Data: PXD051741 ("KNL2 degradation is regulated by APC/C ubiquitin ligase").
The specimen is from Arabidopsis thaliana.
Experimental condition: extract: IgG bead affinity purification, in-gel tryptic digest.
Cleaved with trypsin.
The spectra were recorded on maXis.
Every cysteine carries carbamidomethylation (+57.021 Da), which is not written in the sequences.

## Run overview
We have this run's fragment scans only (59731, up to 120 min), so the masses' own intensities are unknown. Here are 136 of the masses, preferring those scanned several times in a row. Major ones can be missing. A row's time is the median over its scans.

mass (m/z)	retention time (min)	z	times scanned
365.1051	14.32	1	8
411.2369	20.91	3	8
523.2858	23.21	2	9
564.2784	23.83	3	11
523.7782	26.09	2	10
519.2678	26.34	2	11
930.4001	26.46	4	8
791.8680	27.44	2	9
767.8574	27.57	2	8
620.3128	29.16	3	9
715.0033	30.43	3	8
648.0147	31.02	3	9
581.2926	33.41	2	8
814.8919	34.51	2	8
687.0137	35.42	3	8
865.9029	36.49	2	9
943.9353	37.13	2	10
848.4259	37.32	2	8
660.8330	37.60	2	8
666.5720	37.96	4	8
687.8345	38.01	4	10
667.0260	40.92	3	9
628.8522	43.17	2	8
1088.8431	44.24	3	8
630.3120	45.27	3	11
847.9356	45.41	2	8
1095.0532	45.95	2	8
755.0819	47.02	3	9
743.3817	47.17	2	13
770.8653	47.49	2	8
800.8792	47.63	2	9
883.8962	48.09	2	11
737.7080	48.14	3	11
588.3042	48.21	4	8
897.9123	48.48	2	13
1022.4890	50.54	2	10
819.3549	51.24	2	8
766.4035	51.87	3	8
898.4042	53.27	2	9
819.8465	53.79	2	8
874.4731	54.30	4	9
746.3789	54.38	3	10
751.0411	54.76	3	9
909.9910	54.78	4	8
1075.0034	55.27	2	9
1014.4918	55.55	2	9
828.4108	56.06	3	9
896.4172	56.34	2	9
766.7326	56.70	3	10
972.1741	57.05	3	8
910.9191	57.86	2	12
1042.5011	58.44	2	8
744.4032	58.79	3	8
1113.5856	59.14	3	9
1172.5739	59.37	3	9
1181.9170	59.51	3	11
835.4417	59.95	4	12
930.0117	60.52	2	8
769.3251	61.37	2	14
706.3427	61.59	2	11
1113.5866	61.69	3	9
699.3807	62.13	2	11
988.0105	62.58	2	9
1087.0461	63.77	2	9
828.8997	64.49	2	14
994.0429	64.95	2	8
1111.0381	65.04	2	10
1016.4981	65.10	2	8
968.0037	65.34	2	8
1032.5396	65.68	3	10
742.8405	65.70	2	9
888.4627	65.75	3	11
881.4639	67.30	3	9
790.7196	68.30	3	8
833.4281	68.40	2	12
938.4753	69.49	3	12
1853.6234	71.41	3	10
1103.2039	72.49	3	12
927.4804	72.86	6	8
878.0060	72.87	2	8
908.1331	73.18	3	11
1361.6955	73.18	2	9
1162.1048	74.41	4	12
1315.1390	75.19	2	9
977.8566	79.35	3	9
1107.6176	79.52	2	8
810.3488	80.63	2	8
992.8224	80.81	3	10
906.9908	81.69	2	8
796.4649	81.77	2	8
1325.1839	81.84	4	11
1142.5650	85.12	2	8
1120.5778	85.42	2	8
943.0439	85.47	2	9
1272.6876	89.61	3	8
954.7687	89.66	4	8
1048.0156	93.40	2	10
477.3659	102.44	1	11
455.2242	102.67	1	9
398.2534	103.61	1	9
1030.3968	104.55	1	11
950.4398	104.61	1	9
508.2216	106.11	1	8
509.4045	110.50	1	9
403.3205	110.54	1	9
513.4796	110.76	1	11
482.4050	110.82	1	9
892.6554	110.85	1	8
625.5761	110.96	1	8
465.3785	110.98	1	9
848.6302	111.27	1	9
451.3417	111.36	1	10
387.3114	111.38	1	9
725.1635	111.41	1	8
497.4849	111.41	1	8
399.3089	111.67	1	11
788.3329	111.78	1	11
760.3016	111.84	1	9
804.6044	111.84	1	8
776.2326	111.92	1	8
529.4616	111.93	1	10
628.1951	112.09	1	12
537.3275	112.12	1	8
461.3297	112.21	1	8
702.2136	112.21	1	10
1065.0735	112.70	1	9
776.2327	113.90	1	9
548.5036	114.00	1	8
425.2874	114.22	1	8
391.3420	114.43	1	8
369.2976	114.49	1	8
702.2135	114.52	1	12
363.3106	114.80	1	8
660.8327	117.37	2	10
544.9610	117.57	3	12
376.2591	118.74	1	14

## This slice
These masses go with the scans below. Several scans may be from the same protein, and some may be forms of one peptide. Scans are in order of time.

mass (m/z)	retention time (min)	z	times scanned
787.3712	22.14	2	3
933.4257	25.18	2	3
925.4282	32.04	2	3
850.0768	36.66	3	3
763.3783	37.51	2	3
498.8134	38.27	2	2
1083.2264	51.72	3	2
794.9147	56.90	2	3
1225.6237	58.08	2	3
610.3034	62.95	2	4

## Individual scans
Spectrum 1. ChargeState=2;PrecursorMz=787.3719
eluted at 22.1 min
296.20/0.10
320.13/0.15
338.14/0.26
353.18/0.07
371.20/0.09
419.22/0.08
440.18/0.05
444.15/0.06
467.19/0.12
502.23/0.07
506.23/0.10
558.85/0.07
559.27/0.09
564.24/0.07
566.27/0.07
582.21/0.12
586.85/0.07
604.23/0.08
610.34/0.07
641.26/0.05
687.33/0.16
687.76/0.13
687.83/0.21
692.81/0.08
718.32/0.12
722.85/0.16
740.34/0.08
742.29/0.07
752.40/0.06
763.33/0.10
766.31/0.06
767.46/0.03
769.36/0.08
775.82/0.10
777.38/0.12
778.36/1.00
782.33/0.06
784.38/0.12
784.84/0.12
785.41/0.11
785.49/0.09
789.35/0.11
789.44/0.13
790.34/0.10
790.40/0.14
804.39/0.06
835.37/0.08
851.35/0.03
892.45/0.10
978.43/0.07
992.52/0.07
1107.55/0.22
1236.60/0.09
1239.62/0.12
Best candidate: EAHEDSISTEASVAK
Match confidence: 0.90
From: Phosphatidylinositol 3,4,5-trisphosphate 3-phosphatase and protein-tyrosine-phosphatase PTEN2B (PTEN2B, Q8H106)
Peak identities: 992.52 (y10+); 1107.55 (y11+ +D); 1236.60 (y12+ +E); 687.33 (y13++ +H); 722.85 (y14++ +A); 338.14 (b3+ +EAH); 467.19 (b4+ +E); 582.21 (b5+ +D); 782.33 (b7+ +SI); 320.13 (b3-H2O+); 851.35 (b8-H2O+); 778.36 (precursor-H2O++); 687.83 (y13++ 13C)

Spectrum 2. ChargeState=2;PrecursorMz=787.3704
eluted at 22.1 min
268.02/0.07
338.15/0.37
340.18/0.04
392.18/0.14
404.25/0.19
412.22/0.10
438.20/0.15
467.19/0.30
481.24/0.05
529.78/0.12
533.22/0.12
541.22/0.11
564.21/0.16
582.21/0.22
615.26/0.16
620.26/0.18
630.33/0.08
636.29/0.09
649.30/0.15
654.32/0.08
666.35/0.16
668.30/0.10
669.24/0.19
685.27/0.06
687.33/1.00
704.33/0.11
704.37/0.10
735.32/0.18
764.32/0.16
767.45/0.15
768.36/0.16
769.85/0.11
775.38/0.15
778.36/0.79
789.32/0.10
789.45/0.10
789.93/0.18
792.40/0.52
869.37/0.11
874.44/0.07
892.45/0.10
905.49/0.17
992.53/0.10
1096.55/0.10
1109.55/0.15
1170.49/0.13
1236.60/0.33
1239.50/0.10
Same precursor as scan 1 and at about the same time. Recurring here: scan 1's b3+, b4+, b5+, y10+, y12+ and y13++.
Best candidate: EAHEDSISTEASVAK
Match confidence: 0.99
From: Phosphatidylinositol 3,4,5-trisphosphate 3-phosphatase and protein-tyrosine-phosphatase PTEN2B (PTEN2B, Q8H106)
Peak identities: 404.25 (y4+); 792.40 (y8+); 905.49 (y9+ +I); 992.53 (y10+ +S); 1236.60 (y12+ +ED); 687.33 (y13++ +H); 338.15 (b3+ +EAH); 467.19 (b4+ +E); 582.21 (b5+ +D); 669.24 (b6+ +S); 869.37 (b8+ +IS); 1170.49 (b11+ +TEA); 775.38 (y8-NH3+); 564.21 (b5-H2O+); 764.32 (b7-H2O+); 541.22 (b10-H2O++); 1239.50 (b12-H2O+); 620.26 (b12-H2O++); 778.36 (precursor-H2O++)

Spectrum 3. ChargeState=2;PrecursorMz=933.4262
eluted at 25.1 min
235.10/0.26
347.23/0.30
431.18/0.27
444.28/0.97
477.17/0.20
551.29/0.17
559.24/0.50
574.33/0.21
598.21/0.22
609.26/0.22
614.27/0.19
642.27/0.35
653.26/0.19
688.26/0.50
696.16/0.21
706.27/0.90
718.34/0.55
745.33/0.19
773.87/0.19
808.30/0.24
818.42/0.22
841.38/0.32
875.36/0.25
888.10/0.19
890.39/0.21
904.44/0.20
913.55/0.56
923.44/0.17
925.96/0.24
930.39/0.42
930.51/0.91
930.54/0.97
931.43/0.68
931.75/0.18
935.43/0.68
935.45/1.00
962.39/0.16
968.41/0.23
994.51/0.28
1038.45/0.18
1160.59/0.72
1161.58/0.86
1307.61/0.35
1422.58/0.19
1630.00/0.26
Best candidate: VDDTQM[+15.9949]PASSTGSEPLSK
Match confidence: 0.90
From: Phosphatidylinositol 3,4,5-trisphosphate 3-phosphatase and protein-tyrosine-phosphatase PTEN2B (PTEN2B, Q8H106)
Peak identities: 347.23 (y3+ +LSK); 444.28 (y4+ +P); 818.42 (y8+); 1160.59 (y12+); 1307.61 (y13+ +M[+15.9949]); 718.34 (y14++ +Q); 431.18 (b4+); 559.24 (b5+ +Q); 706.27 (b6+ +M[+15.9949]); 1422.58 (b14+); 875.36 (y17-NH3++); 642.27 (b6-CH4SO+); 688.26 (b6-H2O+)

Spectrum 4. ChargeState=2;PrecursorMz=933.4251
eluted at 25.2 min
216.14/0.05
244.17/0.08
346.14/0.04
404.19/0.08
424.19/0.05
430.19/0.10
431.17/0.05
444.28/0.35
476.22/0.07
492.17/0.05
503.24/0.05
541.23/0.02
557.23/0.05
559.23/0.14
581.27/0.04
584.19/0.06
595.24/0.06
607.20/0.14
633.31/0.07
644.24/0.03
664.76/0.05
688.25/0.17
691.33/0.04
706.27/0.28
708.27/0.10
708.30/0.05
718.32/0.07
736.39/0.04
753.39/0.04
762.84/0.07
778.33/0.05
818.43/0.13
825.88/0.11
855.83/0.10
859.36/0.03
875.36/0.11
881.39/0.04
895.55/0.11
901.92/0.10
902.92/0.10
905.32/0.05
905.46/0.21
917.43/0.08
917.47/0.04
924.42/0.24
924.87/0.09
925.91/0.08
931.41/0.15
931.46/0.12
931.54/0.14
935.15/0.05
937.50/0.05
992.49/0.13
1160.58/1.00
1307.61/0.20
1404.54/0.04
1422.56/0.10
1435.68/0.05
The same precursor as scan 3 and at about the same time. The peaks in common include that scan's b4+, b5+, b6+, b14+, y4+, y8+, y12+ and y13+.
Best candidate: VDDTQM[+15.9949]PASSTGSEPLSK
Match confidence: 0.90
From: Phosphatidylinositol 3,4,5-trisphosphate 3-phosphatase and protein-tyrosine-phosphatase PTEN2B (PTEN2B, Q8H106)
Peak identities: 444.28 (y4+); 818.43 (y8+); 905.46 (y9+ +S); 992.49 (y10+ +S); 1160.58 (y12+ +PA); 1307.61 (y13+ +M[+15.9949]); 1435.68 (y14+ +Q); 431.17 (b4+); 559.23 (b5+ +Q); 706.27 (b6+ +M[+15.9949]); 1422.56 (b14+); 216.14 (y2-H2O+); 875.36 (y17-NH3++); 541.23 (b5-H2O+); 1404.54 (b14-H2O+); 924.42 (precursor-H2O++); 492.17 (internal DTQM[+15.9949])

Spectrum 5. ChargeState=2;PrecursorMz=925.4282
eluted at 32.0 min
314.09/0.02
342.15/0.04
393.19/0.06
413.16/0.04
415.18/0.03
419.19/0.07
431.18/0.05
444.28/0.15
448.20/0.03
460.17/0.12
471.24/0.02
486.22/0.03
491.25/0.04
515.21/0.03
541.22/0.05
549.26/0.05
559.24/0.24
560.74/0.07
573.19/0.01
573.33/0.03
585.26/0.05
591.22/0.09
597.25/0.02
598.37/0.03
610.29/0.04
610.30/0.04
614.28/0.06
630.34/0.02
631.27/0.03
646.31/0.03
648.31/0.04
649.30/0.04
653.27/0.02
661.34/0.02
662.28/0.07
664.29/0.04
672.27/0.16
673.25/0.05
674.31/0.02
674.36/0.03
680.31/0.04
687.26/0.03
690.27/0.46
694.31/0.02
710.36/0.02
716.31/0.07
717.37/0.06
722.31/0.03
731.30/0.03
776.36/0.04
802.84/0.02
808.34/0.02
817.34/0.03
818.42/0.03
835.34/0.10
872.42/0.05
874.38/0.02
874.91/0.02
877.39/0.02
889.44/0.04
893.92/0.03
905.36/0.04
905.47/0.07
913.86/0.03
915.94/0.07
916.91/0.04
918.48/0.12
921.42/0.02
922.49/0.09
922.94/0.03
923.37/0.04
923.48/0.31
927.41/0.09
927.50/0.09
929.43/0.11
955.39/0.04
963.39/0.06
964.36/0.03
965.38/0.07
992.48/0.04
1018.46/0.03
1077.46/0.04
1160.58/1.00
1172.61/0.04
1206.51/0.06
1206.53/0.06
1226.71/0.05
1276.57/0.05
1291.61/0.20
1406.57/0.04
Relative to scan 4, this peptide measures about 15.99 Da lighter. The peaks in common include that scan's b4+, b5+, y4+, y8+, y9+, y10+ and y12+. Shifted by that mass: scan 4's b6+ to 690.27, b14+ to 1406.57, y13+ to 1291.61.
Best candidate: VDDTQMPASSTGSEPLSK
Match confidence: 0.99
From: Phosphatidylinositol 3,4,5-trisphosphate 3-phosphatase and protein-tyrosine-phosphatase PTEN2B (PTEN2B, Q8H106)
Peak identities: 444.28 (y4+); 573.33 (y5+ +E); 717.37 (y7+ +GS); 818.42 (y8+ +T); 905.47 (y9+ +S); 992.48 (y10+ +S); 1160.58 (y12+ +PA); 1291.61 (y13+ +M); 646.31 (y13++); 710.36 (y14++ +Q); 431.18 (b4+); 559.24 (b5+ +Q); 690.27 (b6+ +M); 1406.57 (b14+); 413.16 (b4-H2O+); 541.22 (b5-H2O+); 672.27 (b6-H2O+); 673.25 (b6-NH3+); 662.28 (a6+); 916.91 (precursor-NH3++); 460.17 (internal DDTQ)

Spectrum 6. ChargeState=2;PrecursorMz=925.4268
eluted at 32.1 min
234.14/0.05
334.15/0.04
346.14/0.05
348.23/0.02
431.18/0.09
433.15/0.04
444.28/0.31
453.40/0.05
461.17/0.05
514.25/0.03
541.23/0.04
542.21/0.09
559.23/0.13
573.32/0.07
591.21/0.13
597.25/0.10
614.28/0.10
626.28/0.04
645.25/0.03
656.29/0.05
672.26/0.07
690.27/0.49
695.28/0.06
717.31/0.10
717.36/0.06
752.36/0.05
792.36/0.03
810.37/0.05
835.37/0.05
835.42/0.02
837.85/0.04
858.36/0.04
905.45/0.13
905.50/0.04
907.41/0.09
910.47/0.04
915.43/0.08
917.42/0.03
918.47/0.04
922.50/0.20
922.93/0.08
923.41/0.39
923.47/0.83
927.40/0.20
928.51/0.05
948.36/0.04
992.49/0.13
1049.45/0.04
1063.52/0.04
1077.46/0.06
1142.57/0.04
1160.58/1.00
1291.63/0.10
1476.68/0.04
Same precursor as scan 5 and at about the same time. The peaks in common include scan 5's b5+, b6+, y4+, y5+, y9+, y10+, y12+ and y13+.
Best candidate: VDDTQMPASSTGSEPLSK
Match confidence: 0.99
From: Phosphatidylinositol 3,4,5-trisphosphate 3-phosphatase and protein-tyrosine-phosphatase PTEN2B (PTEN2B, Q8H106)
Peak identities: 234.14 (y2+ +SK); 444.28 (y4+ +PL); 573.32 (y5+ +E); 905.45 (y9+); 992.49 (y10+ +S); 1063.52 (y11+ +A); 1160.58 (y12+ +P); 1291.63 (y13+ +M); 431.18 (b4+); 559.23 (b5+ +Q); 690.27 (b6+ +M); 858.36 (b8+ +PA); 1142.57 (y12-H2O+); 541.23 (b5-H2O+); 542.21 (b5-NH3+); 672.26 (b6-H2O+)

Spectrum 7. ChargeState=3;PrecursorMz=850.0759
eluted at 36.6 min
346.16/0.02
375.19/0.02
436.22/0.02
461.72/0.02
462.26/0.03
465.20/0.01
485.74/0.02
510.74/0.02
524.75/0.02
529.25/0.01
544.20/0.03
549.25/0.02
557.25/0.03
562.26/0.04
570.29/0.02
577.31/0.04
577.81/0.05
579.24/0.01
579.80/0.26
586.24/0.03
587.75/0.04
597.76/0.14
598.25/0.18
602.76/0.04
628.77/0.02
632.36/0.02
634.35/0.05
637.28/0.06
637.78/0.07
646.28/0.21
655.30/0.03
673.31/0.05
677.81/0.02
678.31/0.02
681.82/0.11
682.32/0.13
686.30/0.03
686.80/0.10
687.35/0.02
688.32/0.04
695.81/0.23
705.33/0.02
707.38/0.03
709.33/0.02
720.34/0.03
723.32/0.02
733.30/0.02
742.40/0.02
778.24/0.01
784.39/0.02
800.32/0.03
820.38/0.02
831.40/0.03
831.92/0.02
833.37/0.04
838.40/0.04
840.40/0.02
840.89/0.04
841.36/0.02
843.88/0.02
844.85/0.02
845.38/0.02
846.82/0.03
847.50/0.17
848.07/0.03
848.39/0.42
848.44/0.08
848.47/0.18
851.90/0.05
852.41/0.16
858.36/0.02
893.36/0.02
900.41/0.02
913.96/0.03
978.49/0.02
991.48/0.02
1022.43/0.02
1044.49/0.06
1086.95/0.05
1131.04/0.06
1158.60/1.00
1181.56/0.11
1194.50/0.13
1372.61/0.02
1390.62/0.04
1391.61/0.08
Best candidate: SVTSSSSSGHYNPVPNDSLAVSDIK
Match confidence: 0.90
From: a variant or close relative of Phosphatidylinositol 3,4,5-trisphosphate 3-phosphatase and protein-tyrosine-phosphatase PTEN2B (PTEN2B, Q8H106)
Peak identities: 462.26 (y4+); 632.36 (y6+ +AV); 1158.60 (y11+); 579.80 (y11++); 1131.04 (y22++); 1181.56 (y23++ +T); 375.19 (b4+); 549.25 (b6+ +SS); 723.32 (b8+ +SS); 1194.50 (b12+); 597.76 (b12++); 646.28 (b13++ +P); 1390.62 (b14+ +V); 695.81 (b14++); 991.48 (y19-H2O++); 1372.61 (b14-H2O+); 686.80 (b14-H2O++); 598.25 (b12++ 13C)

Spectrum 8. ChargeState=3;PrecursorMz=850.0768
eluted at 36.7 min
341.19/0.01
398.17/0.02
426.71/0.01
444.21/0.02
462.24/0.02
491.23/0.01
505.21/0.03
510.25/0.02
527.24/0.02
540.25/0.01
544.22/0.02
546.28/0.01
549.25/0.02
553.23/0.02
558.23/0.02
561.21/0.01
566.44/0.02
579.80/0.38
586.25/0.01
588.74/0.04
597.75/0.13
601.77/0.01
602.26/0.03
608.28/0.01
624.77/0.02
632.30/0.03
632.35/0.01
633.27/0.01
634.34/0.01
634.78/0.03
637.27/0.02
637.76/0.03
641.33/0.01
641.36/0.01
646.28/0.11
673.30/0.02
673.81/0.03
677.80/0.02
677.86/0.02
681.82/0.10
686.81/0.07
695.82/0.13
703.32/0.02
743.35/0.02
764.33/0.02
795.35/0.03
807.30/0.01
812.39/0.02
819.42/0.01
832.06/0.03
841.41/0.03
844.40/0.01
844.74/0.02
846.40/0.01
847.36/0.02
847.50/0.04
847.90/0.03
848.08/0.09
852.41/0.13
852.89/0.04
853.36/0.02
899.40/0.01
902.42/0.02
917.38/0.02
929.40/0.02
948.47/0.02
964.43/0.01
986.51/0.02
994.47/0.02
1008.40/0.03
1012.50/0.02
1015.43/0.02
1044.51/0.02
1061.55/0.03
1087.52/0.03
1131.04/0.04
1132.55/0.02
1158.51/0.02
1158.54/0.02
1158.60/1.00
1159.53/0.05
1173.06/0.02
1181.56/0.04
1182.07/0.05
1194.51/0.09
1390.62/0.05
The same precursor as scan 7 and at about the same time. Shared peaks include scan 7's b13++, b14+, b14++, y6+, y11+, y11++, y22++ and y23++.
Best candidate: SVTSSSSSGHYNPVPNDSLAVSDIK
Match confidence: 0.90
From: a variant or close relative of Phosphatidylinositol 3,4,5-trisphosphate 3-phosphatase and protein-tyrosine-phosphatase PTEN2B (PTEN2B, Q8H106)
Peak identities: 632.35 (y6+); 1061.55 (y10+); 1158.60 (y11+ +P); 579.80 (y11++); 677.86 (y13++ +PV); 1131.04 (y22++); 1181.56 (y23++ +T); 549.25 (b6+); 917.38 (b10+); 1194.51 (b12+ +YN); 597.75 (b12++); 646.28 (b13++ +P); 1390.62 (b14+ +V); 695.82 (b14++); 1087.52 (b22++); 1044.51 (y10-NH3+); 948.47 (y18-NH3++); 1173.06 (y23-NH3++); 444.21 (b5-H2O+); 588.74 (b12-H2O++); 637.27 (b13-H2O++); 637.76 (b13-NH3++); 686.81 (b14-H2O++); 844.40 (precursor-NH3+++); 844.74 (precursor-NH3+++ 13C)

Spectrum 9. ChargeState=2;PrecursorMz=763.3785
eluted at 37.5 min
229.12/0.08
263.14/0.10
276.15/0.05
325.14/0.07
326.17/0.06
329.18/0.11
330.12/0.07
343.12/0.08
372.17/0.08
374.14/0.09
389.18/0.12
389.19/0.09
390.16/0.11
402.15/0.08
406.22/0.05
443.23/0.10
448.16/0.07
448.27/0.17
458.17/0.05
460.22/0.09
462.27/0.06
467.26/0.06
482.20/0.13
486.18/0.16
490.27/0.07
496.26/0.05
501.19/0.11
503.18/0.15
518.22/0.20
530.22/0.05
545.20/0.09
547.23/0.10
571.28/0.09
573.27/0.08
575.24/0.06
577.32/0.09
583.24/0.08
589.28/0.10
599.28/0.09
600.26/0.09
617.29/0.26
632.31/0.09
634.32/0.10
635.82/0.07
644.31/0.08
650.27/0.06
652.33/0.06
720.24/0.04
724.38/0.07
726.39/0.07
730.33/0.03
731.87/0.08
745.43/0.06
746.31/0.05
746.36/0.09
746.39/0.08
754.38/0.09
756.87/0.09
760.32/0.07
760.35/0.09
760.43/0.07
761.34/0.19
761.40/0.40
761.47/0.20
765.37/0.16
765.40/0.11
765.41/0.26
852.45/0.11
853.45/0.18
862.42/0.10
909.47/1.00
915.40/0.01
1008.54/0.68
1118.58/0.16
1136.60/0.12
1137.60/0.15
Best candidate: SSNTQVGGAFESLTK
Match confidence: 0.99
From: Phosphatidylinositol 3,4,5-trisphosphate 3-phosphatase and protein-tyrosine-phosphatase PTEN2B (PTEN2B, Q8H106)
Peak identities: 448.27 (y4+); 577.32 (y5+ +E); 724.38 (y6+ +F); 852.45 (y8+ +GA); 909.47 (y9+ +G); 1008.54 (y10+ +V); 1136.60 (y11+ +Q); 390.16 (b4+); 518.22 (b5+ +Q); 617.29 (b6+ +V); 496.26 (y10-NH3++); 1118.58 (y11-H2O+); 501.19 (b5-NH3+); 599.28 (b6-H2O+); 600.26 (b6-NH3+); 754.38 (precursor-H2O++); 329.18 (internal TQV); 443.23 (internal NTQV); 1137.60 (y11+ 13C)

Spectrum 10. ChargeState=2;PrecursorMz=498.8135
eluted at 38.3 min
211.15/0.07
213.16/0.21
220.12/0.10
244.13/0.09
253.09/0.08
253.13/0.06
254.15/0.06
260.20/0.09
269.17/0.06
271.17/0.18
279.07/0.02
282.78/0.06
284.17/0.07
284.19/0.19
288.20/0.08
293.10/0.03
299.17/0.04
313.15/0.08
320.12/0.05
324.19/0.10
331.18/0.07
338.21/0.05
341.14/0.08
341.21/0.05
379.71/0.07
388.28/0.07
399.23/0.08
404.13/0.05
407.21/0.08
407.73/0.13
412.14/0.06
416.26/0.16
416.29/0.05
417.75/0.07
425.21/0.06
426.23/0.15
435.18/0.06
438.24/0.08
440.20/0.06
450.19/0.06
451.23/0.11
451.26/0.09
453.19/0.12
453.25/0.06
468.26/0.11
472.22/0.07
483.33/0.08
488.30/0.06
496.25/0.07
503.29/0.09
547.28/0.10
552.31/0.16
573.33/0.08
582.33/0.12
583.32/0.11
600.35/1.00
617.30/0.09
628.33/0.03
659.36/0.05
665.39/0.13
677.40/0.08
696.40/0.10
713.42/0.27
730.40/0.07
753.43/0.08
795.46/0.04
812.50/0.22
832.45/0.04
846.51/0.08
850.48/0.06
Best candidate: ALVLPSQIR
Match confidence: 0.99
From: Phosphatidylinositol 3,4,5-trisphosphate 3-phosphatase and protein-tyrosine-phosphatase PTEN2B (PTEN2B, Q8H106)
Peak identities: 288.20 (y2+ +IR); 416.26 (y3+ +Q); 503.29 (y4+ +S); 600.35 (y5+ +P); 713.42 (y6+ +L); 812.50 (y7+ +V); 284.19 (b3+ +ALV); 271.17 (y2-NH3+); 399.23 (y3-NH3+); 582.33 (y5-H2O+); 583.32 (y5-NH3+); 696.40 (y6-NH3+); 795.46 (y7-NH3+)

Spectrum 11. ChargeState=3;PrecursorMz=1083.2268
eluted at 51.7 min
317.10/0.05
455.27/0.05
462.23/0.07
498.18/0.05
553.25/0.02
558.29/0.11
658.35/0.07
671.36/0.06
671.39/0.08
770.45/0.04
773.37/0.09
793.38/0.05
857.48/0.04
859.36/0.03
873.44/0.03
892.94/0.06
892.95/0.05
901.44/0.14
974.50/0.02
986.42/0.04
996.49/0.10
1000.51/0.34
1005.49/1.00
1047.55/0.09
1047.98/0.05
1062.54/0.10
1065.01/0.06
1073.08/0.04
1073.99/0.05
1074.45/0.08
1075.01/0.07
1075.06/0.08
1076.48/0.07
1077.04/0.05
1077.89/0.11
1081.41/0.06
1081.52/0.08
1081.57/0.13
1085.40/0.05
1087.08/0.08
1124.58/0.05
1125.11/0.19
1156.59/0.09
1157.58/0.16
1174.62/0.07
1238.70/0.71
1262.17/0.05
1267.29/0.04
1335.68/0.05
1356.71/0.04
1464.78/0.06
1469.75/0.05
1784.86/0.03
Best candidate: SPAVVSEKDVLIPEPSENTVGVVQDPVSAER
Match confidence: 0.90
From: Phosphatidylinositol 3,4,5-trisphosphate 3-phosphatase and protein-tyrosine-phosphatase PTEN2B (PTEN2B, Q8H106)
Peak identities: 462.23 (y4+); 658.35 (y6+ +PV); 773.37 (y7+ +D); 901.44 (y8+ +Q); 1000.51 (y9+ +V); 1156.59 (y11+ +GV); 1356.71 (y13+ +TV); 1005.49 (y19++); 1238.70 (b12+); 1464.78 (b14+ +PE); 1075.06 (b21++); 1124.58 (b22++ +V); 1081.57 (y10-H2O+); 996.49 (y19-H2O++); 1335.68 (b26-NH3++)

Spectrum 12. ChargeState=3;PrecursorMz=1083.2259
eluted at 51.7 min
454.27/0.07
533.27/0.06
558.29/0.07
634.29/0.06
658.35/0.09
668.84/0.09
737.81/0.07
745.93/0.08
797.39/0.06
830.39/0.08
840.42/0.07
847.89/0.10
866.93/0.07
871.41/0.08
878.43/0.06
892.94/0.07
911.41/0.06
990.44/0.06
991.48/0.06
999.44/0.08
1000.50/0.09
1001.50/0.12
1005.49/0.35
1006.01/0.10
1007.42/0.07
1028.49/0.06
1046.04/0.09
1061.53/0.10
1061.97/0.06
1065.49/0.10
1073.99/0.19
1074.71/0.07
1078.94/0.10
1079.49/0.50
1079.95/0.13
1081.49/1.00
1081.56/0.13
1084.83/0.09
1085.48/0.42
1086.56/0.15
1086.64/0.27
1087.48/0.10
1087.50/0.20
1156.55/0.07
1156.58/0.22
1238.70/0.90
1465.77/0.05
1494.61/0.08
Same precursor as scan 11 and at about the same time. The peaks in common include scan 11's b12+, y6+, y9+, y11+ and y19++.
Best candidate: SPAVVSEKDVLIPEPSENTVGVVQDPVSAER
Match confidence: 0.60
From: Phosphatidylinositol 3,4,5-trisphosphate 3-phosphatase and protein-tyrosine-phosphatase PTEN2B (PTEN2B, Q8H106), if the peptide is right
Peak identities: 658.35 (y6+); 1000.50 (y9+ +VQD); 1156.58 (y11+ +GV); 1005.49 (y19++); 454.27 (b5+); 1238.70 (b12+); 1081.56 (y10-H2O+)

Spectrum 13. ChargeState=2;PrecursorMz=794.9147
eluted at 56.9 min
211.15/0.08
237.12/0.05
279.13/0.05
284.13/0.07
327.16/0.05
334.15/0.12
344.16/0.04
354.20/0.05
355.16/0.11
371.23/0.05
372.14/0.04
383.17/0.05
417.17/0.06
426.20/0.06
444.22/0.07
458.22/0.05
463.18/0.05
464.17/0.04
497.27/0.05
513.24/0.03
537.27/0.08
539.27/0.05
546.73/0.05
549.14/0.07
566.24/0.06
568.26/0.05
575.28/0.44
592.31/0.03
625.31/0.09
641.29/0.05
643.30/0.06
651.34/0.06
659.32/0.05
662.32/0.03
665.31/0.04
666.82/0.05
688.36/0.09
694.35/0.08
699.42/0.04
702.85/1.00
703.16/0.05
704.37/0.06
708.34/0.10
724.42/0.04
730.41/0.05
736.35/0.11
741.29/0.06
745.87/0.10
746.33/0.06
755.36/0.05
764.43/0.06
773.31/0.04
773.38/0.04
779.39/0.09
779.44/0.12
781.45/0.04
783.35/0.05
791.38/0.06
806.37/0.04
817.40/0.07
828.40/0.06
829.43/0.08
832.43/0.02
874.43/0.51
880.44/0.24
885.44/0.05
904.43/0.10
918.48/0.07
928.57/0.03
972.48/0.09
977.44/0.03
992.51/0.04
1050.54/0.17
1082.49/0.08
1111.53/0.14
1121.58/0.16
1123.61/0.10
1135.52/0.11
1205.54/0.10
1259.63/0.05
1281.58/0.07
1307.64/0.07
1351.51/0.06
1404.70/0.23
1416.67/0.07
Best candidate: AIPGEAGLTELAGDFK
Match confidence: 0.99
From: Phosphatidylinositol 3,4,5-trisphosphate 3-phosphatase and protein-tyrosine-phosphatase PTEN2B (PTEN2B, Q8H106)
Peak identities: 537.27 (y5+); 779.39 (y7+ +EL); 880.44 (y8+ +T); 1050.54 (y10+ +GL); 1121.58 (y11+ +A); 1307.64 (y13+ +GE); 1404.70 (y14+ +P); 702.85 (y14++); 694.35 (y14-NH3++); 284.13 (internal PGE); 355.16 (internal PGEA)

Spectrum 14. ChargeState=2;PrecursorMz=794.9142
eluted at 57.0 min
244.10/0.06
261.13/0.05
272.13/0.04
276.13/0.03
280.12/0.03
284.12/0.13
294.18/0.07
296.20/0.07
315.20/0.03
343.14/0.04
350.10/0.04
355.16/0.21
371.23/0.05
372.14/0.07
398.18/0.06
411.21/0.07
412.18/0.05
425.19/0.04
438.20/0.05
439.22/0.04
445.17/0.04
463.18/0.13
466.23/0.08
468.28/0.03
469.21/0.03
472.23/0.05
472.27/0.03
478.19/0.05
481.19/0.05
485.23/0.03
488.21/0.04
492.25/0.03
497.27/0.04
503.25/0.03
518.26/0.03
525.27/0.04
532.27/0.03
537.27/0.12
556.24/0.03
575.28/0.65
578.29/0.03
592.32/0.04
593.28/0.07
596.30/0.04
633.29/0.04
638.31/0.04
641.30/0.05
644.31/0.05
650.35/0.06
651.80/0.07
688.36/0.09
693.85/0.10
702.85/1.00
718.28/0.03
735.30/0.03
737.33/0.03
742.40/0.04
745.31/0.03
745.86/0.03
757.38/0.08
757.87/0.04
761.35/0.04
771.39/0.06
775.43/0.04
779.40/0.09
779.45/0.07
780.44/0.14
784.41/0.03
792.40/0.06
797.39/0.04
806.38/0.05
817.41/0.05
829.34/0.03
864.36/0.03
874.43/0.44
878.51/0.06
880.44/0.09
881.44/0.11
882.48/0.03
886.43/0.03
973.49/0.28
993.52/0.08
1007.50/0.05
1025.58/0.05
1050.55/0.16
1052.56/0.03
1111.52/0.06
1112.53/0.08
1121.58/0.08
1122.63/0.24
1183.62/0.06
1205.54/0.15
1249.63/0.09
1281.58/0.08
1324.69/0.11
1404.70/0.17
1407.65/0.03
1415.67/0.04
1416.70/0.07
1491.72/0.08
The same precursor as scan 13 and at about the same time. Recurring here: that scan's y5+, y7+, y8+, y10+, y11+, y14+ and y14++.
Best candidate: AIPGEAGLTELAGDFK
Match confidence: 0.99
From: Phosphatidylinositol 3,4,5-trisphosphate 3-phosphatase and protein-tyrosine-phosphatase PTEN2B (PTEN2B, Q8H106)
Peak identities: 294.18 (y2+ +FK); 466.23 (y4+ +GD); 537.27 (y5+ +A); 650.35 (y6+ +L); 779.40 (y7+ +E); 880.44 (y8+ +T); 993.52 (y9+ +L); 497.27 (y9++); 1050.55 (y10+ +G); 1121.58 (y11+ +A); 1404.70 (y14+ +PGE); 702.85 (y14++); 596.30 (b7+); 1052.56 (b11+); 693.85 (y14-H2O++); 578.29 (b7-H2O+); 284.12 (internal PGE); 355.16 (internal PGEA); 412.18 (internal PGEAG); 525.27 (internal PGEAGL)

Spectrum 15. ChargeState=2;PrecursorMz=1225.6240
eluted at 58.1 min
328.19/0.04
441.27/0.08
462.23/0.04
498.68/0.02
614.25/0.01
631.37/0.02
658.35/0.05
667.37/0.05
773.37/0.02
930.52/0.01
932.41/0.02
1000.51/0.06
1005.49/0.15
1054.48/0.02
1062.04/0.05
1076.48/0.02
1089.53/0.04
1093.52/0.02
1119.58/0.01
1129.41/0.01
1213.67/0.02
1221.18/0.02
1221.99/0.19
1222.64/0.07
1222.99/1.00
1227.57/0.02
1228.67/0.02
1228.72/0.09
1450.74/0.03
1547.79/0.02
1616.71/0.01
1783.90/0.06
Compared with scan 11, the neutral mass is about 797.43 Da lighter. Shared peaks include scan 11's y4+, y6+, y9+ and y19++. Shifted by that mass: scan 11's b12+ to 441.27 (b4+ here), b14+ to 667.37 (b6+ here).
Best candidate: DVLIPEPSENTVGVVQDPVSAER
Match confidence: 0.90
From: Phosphatidylinositol 3,4,5-trisphosphate 3-phosphatase and protein-tyrosine-phosphatase PTEN2B (PTEN2B, Q8H106)
Peak identities: 462.23 (y4+); 658.35 (y6+ +PV); 1000.51 (y9+ +VQD); 1005.49 (y19++); 1062.04 (y20++ +I); 328.19 (b3+ +DVL); 441.27 (b4+ +I); 667.37 (b6+ +PE); 1450.74 (b14+)

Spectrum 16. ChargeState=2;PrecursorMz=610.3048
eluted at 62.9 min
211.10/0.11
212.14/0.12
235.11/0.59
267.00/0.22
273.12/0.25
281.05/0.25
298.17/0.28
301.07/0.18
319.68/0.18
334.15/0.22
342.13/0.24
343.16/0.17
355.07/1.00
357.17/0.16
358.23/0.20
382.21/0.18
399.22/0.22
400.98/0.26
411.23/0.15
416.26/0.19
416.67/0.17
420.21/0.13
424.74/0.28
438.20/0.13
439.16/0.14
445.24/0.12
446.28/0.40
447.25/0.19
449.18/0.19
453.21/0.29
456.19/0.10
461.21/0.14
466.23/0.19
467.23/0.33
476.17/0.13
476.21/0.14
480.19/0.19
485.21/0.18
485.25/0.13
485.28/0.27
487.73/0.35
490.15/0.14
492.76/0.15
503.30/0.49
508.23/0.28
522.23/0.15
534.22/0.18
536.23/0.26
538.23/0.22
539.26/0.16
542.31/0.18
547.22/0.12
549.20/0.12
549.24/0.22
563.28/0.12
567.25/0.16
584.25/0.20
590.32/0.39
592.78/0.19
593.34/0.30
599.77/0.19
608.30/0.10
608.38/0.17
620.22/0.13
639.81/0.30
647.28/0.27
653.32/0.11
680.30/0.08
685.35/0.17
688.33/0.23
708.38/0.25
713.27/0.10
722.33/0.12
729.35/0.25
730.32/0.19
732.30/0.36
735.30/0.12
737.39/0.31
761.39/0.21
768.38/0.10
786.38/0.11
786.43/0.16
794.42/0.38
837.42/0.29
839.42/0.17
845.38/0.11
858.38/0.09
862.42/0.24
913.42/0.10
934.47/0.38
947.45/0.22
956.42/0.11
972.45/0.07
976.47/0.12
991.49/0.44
Best candidate: DLGPEDFWIK
Match confidence: 0.90
From: Phosphatidylinositol 3,4,5-trisphosphate 3-phosphatase and protein-tyrosine-phosphatase PTEN2B (PTEN2B, Q8H106)
Peak identities: 446.28 (y3+ +WIK); 593.34 (y4+ +F); 708.38 (y5+ +D); 837.42 (y6+ +E); 934.47 (y7+ +P); 991.49 (y8+ +G); 487.73 (y8-NH3++)

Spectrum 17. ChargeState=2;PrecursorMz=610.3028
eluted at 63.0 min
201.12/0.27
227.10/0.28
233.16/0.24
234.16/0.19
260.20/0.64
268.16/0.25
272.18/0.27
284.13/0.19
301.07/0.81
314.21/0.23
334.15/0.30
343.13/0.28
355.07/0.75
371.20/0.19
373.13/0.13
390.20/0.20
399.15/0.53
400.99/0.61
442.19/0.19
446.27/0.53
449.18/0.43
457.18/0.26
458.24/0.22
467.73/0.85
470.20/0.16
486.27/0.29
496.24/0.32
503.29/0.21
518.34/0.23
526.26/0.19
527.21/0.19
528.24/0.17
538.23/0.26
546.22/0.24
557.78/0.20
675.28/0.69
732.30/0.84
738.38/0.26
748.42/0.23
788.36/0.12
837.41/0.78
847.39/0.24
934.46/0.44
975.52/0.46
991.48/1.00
Same precursor as scan 16 and at about the same time. Shared peaks include that scan's y3+, y6+, y7+ and y8+.
Best candidate: DLGPEDFWIK
Match confidence: 0.98
From: Phosphatidylinositol 3,4,5-trisphosphate 3-phosphatase and protein-tyrosine-phosphatase PTEN2B (PTEN2B, Q8H106)
Peak identities: 260.20 (y2+ +IK); 446.27 (y3+ +W); 837.41 (y6+ +EDF); 934.46 (y7+ +P); 467.73 (y7++); 991.48 (y8+ +G); 496.24 (y8++); 201.12 (a2+); 268.16 (internal LGP); 399.15 (internal GPED); 449.18 (internal DFW); 675.28 (internal PEDFW); 788.36 (internal PEDFWI)

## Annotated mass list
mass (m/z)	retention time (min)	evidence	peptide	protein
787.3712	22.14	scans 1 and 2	EAHEDSISTEASVAK	PTEN2B
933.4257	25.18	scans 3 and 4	VDDTQM[+15.9949]PASSTGSEPLSK	PTEN2B
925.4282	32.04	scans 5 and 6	VDDTQMPASSTGSEPLSK	PTEN2B
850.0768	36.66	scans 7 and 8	SVTSSSSSGHYNPVPNDSLAVSDIK	a variant or close relative of PTEN2B
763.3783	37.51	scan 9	SSNTQVGGAFESLTK	PTEN2B
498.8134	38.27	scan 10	ALVLPSQIR	PTEN2B
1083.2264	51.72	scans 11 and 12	SPAVVSEKDVLIPEPSENTVGVVQDPVSAER	PTEN2B
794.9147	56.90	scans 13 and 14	AIPGEAGLTELAGDFK	PTEN2B
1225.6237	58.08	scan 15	DVLIPEPSENTVGVVQDPVSAER	PTEN2B
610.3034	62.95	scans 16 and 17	DLGPEDFWIK	PTEN2B

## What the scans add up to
- Scans 1, 2, 3, 4, 5, 6, 7, 8, 9, 10, 11, 13, 14, 15, 16 and 17: 9 peptides of Phosphatidylinositol 3,4,5-trisphosphate 3-phosphatase and protein-tyrosine-phosphatase PTEN2B (PTEN2B, Q8H106) or of its close relatives. Scan 12 may belong here too.